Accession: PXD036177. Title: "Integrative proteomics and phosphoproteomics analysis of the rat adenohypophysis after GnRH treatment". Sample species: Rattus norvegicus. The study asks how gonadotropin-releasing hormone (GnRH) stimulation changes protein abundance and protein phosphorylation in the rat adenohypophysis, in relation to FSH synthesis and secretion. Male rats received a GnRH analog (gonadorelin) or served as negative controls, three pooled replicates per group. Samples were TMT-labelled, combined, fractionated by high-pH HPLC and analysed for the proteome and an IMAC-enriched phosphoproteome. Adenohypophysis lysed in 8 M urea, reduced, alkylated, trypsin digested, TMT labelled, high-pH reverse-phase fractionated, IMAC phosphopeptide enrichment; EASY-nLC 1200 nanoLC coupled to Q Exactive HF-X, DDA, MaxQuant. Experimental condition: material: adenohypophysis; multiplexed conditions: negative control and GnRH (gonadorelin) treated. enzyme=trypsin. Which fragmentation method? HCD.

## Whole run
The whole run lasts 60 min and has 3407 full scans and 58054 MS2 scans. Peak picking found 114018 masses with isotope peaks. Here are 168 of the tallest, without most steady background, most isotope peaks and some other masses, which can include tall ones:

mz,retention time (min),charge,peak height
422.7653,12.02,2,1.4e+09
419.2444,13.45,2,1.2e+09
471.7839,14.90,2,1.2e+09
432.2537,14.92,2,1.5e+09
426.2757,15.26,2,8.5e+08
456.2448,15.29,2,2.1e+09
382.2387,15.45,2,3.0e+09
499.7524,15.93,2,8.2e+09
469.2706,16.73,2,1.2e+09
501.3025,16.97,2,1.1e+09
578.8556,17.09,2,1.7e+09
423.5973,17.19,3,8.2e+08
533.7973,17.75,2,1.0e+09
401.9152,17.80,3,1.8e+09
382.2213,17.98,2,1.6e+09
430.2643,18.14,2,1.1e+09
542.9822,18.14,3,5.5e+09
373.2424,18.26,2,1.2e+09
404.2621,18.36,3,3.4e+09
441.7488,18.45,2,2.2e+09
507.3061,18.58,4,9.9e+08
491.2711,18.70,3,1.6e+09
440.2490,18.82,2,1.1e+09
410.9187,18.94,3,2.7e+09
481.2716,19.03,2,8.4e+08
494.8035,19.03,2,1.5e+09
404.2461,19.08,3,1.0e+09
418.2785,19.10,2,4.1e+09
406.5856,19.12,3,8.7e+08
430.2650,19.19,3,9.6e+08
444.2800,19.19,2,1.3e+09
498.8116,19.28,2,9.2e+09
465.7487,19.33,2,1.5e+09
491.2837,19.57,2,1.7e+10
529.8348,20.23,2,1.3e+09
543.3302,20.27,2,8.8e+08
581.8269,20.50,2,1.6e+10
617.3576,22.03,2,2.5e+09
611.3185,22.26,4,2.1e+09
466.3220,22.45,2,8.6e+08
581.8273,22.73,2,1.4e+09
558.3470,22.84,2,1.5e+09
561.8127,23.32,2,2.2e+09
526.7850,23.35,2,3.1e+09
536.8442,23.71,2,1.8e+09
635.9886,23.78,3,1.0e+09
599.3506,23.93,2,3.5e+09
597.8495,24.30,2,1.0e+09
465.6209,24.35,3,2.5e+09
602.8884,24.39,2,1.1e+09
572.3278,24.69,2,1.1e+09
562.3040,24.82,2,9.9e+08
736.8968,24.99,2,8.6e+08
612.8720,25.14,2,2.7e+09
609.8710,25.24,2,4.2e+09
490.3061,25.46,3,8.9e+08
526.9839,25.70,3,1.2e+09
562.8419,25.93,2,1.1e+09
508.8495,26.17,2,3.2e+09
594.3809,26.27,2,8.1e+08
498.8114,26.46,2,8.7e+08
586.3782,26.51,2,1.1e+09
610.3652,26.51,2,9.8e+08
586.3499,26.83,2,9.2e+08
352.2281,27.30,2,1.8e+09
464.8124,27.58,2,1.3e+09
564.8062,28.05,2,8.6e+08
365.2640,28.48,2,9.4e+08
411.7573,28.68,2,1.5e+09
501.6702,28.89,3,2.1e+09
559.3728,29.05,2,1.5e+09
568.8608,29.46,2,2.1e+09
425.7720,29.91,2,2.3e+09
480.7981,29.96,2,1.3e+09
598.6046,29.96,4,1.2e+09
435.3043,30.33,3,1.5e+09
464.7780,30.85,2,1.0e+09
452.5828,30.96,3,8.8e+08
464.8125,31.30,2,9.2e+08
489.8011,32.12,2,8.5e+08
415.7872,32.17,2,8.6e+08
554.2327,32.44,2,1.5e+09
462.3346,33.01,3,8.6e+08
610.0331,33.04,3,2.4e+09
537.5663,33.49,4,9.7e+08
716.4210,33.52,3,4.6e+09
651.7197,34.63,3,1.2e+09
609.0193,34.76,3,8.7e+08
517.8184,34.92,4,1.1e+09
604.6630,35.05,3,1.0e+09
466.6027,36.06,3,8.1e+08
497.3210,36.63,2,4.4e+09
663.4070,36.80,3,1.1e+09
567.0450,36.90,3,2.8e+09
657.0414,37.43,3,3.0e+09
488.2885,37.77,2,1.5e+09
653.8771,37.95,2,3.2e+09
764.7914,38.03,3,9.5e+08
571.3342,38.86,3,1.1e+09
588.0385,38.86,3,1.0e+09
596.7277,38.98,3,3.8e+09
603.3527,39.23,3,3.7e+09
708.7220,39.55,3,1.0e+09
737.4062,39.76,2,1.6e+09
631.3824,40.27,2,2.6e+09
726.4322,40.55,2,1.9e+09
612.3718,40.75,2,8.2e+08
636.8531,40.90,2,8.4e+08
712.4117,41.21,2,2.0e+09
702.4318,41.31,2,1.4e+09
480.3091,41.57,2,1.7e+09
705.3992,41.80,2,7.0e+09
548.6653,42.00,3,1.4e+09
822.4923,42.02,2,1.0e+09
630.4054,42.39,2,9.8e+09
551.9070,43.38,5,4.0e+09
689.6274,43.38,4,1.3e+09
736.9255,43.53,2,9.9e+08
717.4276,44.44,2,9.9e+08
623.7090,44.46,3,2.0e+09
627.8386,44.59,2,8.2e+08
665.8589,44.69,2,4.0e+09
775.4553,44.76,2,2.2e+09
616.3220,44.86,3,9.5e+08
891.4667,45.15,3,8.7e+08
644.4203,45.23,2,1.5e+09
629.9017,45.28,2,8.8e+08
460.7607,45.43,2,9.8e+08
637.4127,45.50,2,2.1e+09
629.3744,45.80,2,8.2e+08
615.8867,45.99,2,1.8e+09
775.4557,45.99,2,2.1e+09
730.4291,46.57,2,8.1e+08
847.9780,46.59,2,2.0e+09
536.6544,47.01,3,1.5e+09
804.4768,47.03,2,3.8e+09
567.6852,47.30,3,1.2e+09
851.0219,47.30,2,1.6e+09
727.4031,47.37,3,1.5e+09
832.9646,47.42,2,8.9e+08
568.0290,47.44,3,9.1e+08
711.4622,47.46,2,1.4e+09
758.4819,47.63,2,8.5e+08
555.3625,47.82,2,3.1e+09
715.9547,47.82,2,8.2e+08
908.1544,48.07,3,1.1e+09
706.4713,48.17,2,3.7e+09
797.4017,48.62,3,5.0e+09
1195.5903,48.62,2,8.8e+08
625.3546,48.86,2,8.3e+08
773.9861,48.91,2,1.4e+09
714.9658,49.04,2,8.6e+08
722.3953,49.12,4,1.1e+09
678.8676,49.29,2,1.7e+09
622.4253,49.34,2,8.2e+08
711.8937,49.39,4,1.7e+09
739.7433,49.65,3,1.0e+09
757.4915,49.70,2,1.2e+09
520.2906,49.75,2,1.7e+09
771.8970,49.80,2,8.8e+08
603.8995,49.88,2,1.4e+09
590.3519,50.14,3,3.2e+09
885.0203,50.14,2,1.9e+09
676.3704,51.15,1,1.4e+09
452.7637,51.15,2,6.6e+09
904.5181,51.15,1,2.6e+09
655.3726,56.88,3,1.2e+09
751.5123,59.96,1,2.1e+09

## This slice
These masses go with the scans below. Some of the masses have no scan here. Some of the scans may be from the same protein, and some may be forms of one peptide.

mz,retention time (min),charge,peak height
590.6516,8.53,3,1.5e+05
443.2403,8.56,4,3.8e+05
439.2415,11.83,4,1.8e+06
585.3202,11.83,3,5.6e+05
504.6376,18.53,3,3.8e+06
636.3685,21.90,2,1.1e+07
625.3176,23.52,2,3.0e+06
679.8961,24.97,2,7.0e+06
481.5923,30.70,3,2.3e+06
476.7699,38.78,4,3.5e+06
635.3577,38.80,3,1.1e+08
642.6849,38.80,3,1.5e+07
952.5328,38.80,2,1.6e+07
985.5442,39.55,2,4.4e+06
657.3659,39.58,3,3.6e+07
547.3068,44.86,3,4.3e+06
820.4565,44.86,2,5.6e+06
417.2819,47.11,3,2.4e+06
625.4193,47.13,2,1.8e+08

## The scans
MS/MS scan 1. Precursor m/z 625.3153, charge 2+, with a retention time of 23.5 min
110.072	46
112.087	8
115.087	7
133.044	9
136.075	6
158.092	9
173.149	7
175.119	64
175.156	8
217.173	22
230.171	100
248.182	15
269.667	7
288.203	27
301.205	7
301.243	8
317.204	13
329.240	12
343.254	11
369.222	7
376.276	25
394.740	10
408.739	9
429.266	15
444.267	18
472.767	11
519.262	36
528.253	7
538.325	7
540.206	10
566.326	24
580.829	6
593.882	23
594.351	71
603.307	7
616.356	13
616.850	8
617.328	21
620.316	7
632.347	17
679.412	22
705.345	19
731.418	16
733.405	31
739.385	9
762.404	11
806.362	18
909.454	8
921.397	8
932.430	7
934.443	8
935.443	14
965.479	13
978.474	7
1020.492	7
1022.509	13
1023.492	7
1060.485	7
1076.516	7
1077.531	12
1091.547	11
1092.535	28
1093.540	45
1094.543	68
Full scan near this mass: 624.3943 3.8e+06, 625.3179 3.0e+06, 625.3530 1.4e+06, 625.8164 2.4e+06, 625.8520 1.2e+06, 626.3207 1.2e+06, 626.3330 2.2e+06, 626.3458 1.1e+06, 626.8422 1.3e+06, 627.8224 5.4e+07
What it could be:
1. [TMT6plex]-VDTC[Carbamidomethyl]PC[Carbamidomethyl]LR [99%]
Fragment assignments:
230.17	cleaved tag
175.12	y1
288.20	y2
705.35	b4
806.36	y6
444.27	b2
329.24	b1
133.04	immonium C(cam)
158.09	y1-NH3
921.40	y7
112.09	immonium R-NH3
301.24	a1

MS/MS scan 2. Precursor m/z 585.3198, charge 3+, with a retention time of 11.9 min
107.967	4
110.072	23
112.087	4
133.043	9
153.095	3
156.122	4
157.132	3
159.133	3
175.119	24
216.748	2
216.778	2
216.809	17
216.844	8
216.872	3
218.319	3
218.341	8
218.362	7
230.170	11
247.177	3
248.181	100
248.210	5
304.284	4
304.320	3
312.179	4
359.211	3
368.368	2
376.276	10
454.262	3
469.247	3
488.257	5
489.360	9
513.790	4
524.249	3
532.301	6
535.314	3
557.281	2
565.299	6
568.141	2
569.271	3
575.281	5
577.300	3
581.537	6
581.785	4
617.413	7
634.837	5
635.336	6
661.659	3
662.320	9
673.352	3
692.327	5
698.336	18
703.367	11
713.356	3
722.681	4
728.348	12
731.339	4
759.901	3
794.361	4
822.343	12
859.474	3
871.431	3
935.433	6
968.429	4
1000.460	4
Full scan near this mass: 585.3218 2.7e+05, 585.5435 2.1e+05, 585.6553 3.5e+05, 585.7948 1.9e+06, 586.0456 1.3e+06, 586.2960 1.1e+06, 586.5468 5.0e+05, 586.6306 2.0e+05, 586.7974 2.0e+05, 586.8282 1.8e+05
What it could be:
1. [TMT6plex]-SHMQGTEHQIK[TMT6plex] [90%]
Fragment assignments:
110.07	immonium H
230.17	cleaved tag
376.28	y1
489.36	y2
617.41	y3
1000.46	b7
569.27	b8^2
713.36	b4
871.43	b6
454.26	b2

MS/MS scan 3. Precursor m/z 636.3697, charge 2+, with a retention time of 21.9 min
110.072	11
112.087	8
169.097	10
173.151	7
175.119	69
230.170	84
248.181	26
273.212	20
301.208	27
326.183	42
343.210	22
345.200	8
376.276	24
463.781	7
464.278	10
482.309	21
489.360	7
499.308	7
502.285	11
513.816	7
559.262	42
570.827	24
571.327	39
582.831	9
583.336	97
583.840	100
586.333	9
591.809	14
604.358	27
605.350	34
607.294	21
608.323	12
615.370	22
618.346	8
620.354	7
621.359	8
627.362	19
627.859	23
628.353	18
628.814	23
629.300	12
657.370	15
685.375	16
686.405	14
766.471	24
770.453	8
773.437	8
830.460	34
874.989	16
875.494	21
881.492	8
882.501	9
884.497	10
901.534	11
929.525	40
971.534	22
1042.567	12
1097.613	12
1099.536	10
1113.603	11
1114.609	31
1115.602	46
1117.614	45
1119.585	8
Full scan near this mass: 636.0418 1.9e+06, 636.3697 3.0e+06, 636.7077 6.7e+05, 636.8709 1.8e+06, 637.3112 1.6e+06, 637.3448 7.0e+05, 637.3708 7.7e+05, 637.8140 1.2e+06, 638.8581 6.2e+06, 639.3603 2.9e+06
What it could be:
1. [TMT6plex]-ASNLASGVPAR [99%]
Fragment assignments:
230.17	cleaved tag
175.12	y1
326.18	y3-NH3
929.53	b8
830.46	b7
301.21	b1
627.86	p-NH3^2
615.37	b4
343.21	y3
971.53	y10
273.21	a1
627.36	p-H2O^2
657.37	y7
686.41	b5
1097.61	b10
901.53	a8
502.29	b3
884.50	y9
586.33	y6
773.44	b6
112.09	immonium R-NH3
770.45	y8

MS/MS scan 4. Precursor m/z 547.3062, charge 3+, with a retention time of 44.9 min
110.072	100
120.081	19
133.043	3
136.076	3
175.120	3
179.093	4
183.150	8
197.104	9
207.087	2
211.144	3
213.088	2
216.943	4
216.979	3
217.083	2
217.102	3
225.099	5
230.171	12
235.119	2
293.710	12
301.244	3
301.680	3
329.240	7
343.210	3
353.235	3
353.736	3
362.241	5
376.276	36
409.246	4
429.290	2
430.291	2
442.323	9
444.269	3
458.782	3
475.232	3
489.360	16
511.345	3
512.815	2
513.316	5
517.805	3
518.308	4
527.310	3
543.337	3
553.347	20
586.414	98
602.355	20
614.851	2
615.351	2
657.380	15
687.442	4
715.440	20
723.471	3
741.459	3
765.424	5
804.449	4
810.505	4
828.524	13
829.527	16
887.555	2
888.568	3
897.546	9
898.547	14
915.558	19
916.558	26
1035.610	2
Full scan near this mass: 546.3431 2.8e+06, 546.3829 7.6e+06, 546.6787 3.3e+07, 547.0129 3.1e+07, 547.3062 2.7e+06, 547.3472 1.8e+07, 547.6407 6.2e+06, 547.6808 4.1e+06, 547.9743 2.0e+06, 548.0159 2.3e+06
What it could be:
1. [TMT6plex]-DVVNFAPDPLPAR [85%]
2. something unlisted [15%]
Fragment assignments:
553.35	y5
120.08	immonium F
657.38	b4
230.17	cleaved tag
765.42	y7
804.45	b5
444.27	b2
543.34	b3
343.21	y3
175.12	y1
Likely interfering peptide: [TMT6plex]-VIC[Carbamidomethyl]ILSHPIK[TMT6plex] (3+), giving y1 376.28, b2 442.32, y2 489.36, y3 586.41, b3 602.36, b4 715.44, y4 723.47, y5 810.51, b5 828.52, b6 915.56

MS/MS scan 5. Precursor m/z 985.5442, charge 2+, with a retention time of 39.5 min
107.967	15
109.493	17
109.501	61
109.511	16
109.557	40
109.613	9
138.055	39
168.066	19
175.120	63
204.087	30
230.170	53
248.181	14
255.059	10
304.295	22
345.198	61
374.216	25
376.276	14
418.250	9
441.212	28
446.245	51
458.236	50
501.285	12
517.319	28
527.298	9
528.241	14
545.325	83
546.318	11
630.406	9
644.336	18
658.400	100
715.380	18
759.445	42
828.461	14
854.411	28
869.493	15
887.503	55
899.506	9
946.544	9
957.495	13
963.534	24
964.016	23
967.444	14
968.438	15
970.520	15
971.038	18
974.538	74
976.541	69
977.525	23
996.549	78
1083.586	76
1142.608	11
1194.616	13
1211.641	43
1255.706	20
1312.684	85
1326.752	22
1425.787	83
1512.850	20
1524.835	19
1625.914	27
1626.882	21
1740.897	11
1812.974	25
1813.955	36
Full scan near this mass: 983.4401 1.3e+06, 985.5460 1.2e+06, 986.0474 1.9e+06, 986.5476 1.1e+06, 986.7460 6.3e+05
What it could be:
1. [TMT6plex]-DTVLTQSPALAVSPGER [99%]
Fragment assignments:
658.40	b4
1312.68	y13
996.55	y10
1083.59	y11
974.54	b7
976.54	p-H2O^2
175.12	y1
345.20	b1
887.50	b6
230.17	cleaved tag
446.25	b2
458.24	y4
1211.64	y12
759.45	b5
517.32	a3
441.21	y4-NH3
1326.75	b11
1255.71	b10
1512.85	b13
1524.84	y15
715.38	y7
644.34	y6
869.49	b6-H2O
528.24	y5-NH3
828.46	y8
1194.62	y12-NH3
527.30	b3-H2O
946.54	a7
630.41	a4
418.25	a2
899.51	y9

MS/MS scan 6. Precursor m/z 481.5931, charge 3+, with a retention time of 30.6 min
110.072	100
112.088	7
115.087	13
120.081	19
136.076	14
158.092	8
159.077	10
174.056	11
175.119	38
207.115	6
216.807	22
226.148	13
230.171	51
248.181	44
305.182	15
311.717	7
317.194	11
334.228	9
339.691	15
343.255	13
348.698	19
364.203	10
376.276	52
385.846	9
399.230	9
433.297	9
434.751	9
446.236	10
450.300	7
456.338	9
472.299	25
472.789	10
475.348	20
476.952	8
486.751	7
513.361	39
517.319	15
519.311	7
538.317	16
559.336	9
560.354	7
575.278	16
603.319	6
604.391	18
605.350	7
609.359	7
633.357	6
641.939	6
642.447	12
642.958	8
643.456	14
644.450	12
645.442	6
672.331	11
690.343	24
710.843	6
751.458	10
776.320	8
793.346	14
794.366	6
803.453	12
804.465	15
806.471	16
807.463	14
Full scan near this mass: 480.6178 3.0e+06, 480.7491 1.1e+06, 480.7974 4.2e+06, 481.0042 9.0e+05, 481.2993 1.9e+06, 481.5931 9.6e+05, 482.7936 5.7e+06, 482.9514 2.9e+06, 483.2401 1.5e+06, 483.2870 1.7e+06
What it could be:
1. [TMT6plex]-LLGHW[Dioxidation]EEAAR [90%]
Fragment assignments:
110.07	immonium H
230.17	cleaved tag
513.36	b3
175.12	y1
575.28	y5
793.35	y6
343.26	b1
317.19	y3
446.24	y4
456.34	b2
434.75	b5^2
158.09	y1-NH3
776.32	y6-NH3
112.09	immonium R-NH3

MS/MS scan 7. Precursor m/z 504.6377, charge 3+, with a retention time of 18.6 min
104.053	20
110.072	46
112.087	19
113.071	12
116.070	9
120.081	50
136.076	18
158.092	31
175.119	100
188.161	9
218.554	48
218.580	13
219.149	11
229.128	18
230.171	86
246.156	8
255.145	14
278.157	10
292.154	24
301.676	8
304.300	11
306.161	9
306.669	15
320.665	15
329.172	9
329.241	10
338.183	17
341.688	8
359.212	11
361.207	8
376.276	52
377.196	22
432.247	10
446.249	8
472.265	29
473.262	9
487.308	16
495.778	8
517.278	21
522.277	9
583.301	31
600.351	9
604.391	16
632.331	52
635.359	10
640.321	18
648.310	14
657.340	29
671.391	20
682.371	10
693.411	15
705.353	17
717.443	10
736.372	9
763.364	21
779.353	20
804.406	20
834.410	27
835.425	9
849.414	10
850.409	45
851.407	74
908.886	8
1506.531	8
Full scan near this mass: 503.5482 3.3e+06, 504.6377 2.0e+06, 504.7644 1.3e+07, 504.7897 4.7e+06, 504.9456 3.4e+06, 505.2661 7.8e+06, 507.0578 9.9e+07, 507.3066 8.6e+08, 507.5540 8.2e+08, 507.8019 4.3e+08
What it could be:
1. [TMT6plex]-ESHVINQVK[TMT6plex] [90%]
Fragment assignments:
230.17	cleaved tag
376.28	y1
110.07	immonium H
583.30	b3
292.15	b3^2
359.21	b1
717.44	y4
682.37	b4
341.69	b4^2
446.25	b2

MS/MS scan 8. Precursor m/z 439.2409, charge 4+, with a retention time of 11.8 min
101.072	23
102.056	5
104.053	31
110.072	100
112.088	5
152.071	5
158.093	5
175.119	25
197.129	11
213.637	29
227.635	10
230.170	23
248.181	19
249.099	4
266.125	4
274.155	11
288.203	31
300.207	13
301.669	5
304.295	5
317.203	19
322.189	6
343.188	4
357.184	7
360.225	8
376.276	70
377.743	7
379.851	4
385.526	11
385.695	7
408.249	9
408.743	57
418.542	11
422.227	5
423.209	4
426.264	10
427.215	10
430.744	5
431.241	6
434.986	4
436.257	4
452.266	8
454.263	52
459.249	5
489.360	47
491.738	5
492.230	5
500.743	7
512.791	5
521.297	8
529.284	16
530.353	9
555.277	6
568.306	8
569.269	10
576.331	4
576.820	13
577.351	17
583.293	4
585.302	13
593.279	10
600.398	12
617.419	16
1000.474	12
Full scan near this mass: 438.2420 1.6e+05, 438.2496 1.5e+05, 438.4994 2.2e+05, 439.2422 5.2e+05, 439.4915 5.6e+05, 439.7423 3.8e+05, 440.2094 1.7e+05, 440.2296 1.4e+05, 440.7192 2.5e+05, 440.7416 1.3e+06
Same neutral mass as scan 2, at another charge and at about the same time. Shared peaks include that scan's b2, b7, b8^2, y1, y2 and y3.
What it could be:
1. [TMT6plex]-SHMQGTEHQIK[TMT6plex] [99%]
Fragment assignments:
110.07	immonium H
376.28	y1
454.26	b2
489.36	y2
104.05	immonium M
101.07	immonium Q
230.17	cleaved tag
317.20	b1
617.42	y3
576.82	y8-NH3^2
585.30	b3
600.40	y3-NH3
1000.47	b7
427.22	b6-H2O^2
426.26	a2
569.27	b8^2
227.64	b2^2
521.30	y7^2
377.74	y4^2
385.70	b5^2
357.18	b4^2
500.74	b7^2
491.74	b7-H2O^2
492.23	b7-NH3^2
102.06	immonium E
512.79	y7-NH3^2
434.99	p-NH3^4
266.13	HQ internal
379.85	b8^3

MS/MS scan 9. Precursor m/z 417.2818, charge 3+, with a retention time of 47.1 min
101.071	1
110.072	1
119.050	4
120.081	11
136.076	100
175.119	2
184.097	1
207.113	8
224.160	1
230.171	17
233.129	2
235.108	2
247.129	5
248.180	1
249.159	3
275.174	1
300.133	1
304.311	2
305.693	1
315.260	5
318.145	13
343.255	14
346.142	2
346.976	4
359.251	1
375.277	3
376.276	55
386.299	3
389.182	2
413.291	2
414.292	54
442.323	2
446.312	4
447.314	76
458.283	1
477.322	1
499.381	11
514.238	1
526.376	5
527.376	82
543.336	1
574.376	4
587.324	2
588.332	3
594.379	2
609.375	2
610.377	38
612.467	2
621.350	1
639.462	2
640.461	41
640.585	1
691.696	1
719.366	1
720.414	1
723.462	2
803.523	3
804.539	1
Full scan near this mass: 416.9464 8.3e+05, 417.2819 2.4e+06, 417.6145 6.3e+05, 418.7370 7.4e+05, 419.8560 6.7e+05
What it could be:
1. [TMT6plex]-LAILYAK[TMT6plex] [99%]
Fragment assignments:
136.08	immonium Y
527.38	b3
447.31	y2
376.28	y1
414.29	b2
640.46	b4
610.38	y3
230.17	cleaved tag
343.26	b1
499.38	a3
207.11	YA-CO internal
315.26	a1
386.30	a2
803.52	b5
612.47	a4
235.11	YA internal
723.46	y4
224.16	y2^2
359.25	y1-NH3
305.69	y3^2

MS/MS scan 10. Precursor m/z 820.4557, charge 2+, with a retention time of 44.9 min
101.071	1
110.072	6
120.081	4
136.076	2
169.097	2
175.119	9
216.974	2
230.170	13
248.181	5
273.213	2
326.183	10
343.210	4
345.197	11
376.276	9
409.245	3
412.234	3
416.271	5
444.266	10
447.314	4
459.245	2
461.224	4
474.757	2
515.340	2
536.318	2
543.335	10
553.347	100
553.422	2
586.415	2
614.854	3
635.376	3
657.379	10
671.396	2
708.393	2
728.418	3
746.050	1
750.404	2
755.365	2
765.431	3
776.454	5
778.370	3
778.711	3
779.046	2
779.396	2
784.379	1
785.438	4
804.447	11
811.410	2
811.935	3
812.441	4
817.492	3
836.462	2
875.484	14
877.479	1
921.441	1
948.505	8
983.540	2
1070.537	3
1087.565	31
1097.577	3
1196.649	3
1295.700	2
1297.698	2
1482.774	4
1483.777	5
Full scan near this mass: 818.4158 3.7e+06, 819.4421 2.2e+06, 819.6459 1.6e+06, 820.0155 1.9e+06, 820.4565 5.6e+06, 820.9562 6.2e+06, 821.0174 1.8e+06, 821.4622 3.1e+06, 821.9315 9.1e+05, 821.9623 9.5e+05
Same neutral mass as scan 4, in a different charge state and at about the same time. Recurring here: that scan's b2, b3, b4, b5, y1, y3, y5 and y7.
What it could be:
1. [TMT6plex]-DVVNFAPDPLPAR [99%]
Fragment assignments:
553.35	y5
1087.57	b8
875.48	b6
230.17	cleaved tag
345.20	b1
804.45	b5
444.27	b2
326.18	y3-NH3
657.38	b4
543.34	b3
175.12	y1
776.45	a5
416.27	a2
343.21	y3
812.44	p-NH3^2 M+1
120.08	immonium F
1097.58	y10
811.94	p-NH3^2
765.43	y7
1196.65	y11
1070.54	b8-NH3
836.46	y8
536.32	y5-NH3
1297.70	b10
515.34	a3
169.10	AP internal
983.54	y9

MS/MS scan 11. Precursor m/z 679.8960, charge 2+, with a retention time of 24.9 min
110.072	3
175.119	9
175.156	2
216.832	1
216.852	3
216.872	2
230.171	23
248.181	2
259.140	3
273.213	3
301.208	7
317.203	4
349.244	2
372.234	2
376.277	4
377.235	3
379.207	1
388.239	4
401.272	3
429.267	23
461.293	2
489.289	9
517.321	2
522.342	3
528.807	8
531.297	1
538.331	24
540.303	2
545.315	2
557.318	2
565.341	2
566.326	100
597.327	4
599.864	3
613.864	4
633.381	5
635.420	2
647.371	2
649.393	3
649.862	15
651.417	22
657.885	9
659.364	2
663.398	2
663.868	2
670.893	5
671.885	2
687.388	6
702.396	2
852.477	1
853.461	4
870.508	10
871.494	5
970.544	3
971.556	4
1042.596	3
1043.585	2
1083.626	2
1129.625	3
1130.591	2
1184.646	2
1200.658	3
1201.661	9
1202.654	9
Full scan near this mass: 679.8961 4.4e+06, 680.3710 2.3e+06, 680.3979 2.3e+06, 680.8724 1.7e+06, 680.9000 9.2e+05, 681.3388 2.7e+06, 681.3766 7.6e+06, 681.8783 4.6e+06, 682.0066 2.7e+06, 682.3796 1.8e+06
What it could be:
1. [TMT6plex]-SATPTPSVITR [99%]
Fragment assignments:
230.17	cleaved tag
870.51	y8
175.12	y1
489.29	b3
687.39	b5
670.89	p-H2O^2
388.24	b2
971.56	y9
317.20	b1
853.46	b7-H2O
970.54	b8
259.14	y2-NH3
1042.60	y10
461.29	a3
1083.63	b9

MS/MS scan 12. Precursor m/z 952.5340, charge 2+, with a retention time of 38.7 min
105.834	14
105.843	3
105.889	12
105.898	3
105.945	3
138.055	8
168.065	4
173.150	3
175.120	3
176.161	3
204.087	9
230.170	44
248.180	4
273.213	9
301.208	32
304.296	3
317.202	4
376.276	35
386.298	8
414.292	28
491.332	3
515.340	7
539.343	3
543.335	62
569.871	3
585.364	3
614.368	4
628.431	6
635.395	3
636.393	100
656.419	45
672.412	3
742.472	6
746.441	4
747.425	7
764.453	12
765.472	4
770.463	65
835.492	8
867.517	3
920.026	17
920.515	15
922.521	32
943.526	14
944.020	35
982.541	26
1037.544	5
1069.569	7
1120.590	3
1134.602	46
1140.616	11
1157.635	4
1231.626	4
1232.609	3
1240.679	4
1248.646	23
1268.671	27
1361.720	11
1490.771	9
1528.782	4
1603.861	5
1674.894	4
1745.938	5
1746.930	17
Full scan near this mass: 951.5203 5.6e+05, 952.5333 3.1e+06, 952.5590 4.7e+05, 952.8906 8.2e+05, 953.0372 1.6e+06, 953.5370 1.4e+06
What it could be:
1. [TMT6plex]-AIEINPDSAQPYK[TMT6plex] [99%]
Fragment assignments:
636.39	y3
770.46	b5
543.34	b3
1134.60	y8
656.42	b4
230.17	cleaved tag
944.02	p-NH3^2
376.28	y1
922.52	y6
301.21	b1
414.29	b2
1268.67	b10
982.54	b7
1248.65	y9
943.53	p-H2O^2
764.45	y4
1140.62	b9
1361.72	y10
273.21	a1
1490.77	y11
386.30	a2
835.49	y5
747.43	y4-NH3
515.34	a3
1069.57	b8
742.47	a5
1603.86	y12
1037.54	y7
1528.78	b12
1240.68	a10
1231.63	y9-NH3
746.44	y4-H2O
539.34	y2
867.52	b6

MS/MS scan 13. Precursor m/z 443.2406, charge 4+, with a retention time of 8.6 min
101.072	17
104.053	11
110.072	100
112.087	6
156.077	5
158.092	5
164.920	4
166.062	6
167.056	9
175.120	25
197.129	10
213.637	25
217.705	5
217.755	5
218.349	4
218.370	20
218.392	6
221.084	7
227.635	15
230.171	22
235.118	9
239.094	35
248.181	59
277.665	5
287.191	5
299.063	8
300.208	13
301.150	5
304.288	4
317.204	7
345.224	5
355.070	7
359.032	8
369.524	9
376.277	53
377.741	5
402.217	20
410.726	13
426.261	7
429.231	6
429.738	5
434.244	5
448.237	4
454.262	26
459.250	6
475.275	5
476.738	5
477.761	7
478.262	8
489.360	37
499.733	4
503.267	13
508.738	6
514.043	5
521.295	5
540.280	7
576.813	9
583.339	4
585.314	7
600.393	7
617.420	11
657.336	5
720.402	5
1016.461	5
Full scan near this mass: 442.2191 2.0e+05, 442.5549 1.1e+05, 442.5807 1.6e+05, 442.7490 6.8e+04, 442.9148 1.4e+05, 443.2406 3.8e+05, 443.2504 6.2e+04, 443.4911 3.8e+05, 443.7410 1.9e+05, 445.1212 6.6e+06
Against scan 2, this peptide measures about 16.00 Da heavier. Recurring here: scan 2's b2, y1, y2 and y3. Shifted by that mass: that scan's b7 to 1016.46.
What it could be:
1. [TMT6plex]-SHM[Oxidation]QGTEHQIK[TMT6plex] [99%]
Fragment assignments:
110.07	immonium H
376.28	y1
489.36	y2
454.26	b2
230.17	cleaved tag
101.07	immonium Q
227.64	b2^2
617.42	y3
104.05	immonium M
576.81	y8-NH3^2
317.20	b1
426.26	a2
600.39	y3-NH3
508.74	b7^2
377.74	y4^2
1016.46	b7
301.15	b3^2
521.30	y7^2
499.73	b7-H2O^2

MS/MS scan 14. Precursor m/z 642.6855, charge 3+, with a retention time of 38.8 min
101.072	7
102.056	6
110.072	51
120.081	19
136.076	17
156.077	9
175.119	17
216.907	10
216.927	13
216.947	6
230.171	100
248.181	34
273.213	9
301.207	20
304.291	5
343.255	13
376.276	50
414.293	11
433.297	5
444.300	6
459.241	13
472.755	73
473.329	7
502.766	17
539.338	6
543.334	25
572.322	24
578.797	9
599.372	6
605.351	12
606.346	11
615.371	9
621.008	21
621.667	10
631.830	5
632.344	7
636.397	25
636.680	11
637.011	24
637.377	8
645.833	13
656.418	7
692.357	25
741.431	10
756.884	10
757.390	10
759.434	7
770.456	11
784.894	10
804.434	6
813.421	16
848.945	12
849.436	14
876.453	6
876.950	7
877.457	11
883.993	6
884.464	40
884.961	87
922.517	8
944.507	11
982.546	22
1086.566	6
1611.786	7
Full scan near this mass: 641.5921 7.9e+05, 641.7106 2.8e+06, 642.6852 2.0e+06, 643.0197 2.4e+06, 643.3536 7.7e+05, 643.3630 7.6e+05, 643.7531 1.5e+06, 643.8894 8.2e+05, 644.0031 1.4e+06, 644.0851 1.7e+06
What it could be: no confident match

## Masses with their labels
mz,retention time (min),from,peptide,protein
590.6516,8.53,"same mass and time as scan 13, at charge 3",[TMT6plex]-SHM[Oxidation]QGTEHQIK[TMT6plex],Zmat1
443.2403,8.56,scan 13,[TMT6plex]-SHM[Oxidation]QGTEHQIK[TMT6plex],Zmat1
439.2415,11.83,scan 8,[TMT6plex]-SHMQGTEHQIK[TMT6plex],Zmat1
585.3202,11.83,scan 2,[TMT6plex]-SHMQGTEHQIK[TMT6plex],Zmat1
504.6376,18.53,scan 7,[TMT6plex]-ESHVINQVK[TMT6plex],Zmat1
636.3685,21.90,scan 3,[TMT6plex]-ASNLASGVPAR,Igkv2-112l2
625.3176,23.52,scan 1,[TMT6plex]-VDTC[Carbamidomethyl]PC[Carbamidomethyl]LR,Zmat1
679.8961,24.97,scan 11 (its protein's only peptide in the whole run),[TMT6plex]-SATPTPSVITR,Zfp516 (rests on one peptide)
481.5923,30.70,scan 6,[TMT6plex]-LLGHW[Dioxidation]EEAAR,St13
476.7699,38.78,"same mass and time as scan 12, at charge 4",[TMT6plex]-AIEINPDSAQPYK[TMT6plex],St13
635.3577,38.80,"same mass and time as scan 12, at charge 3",[TMT6plex]-AIEINPDSAQPYK[TMT6plex],St13
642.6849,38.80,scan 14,not assigned,-
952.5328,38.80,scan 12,[TMT6plex]-AIEINPDSAQPYK[TMT6plex],St13
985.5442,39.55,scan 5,[TMT6plex]-DTVLTQSPALAVSPGER,Igkv2-112l2
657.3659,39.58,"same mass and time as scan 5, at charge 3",[TMT6plex]-DTVLTQSPALAVSPGER,Igkv2-112l2
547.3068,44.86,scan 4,[TMT6plex]-DVVNFAPDPLPAR,Engase
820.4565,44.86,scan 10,[TMT6plex]-DVVNFAPDPLPAR,Engase
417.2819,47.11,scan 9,[TMT6plex]-LAILYAK[TMT6plex],St13
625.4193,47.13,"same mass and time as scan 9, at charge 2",[TMT6plex]-LAILYAK[TMT6plex],St13

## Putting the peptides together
- Scans 1, 2, 7, 8 and 13: 3 peptides of Zinc finger, matrin-type 1 (Zmat1, D3ZGI1). These scans cover residues 13-20 and 195-214 of its 645 residues.
- Scans 3 and 5: 2 peptides of Immunoglobulin kappa variable 2-112 like 2 (Igkv2-112l2, M0RCN6). These scans cover residues 13-29 and 62-72 of its 112 residues.
- Scans 6, 9 and 12: 3 peptides of Hsc70-interacting protein (St13, P50503). These scans cover residues 146-152, 173-185 and 193-202 of its 368 residues.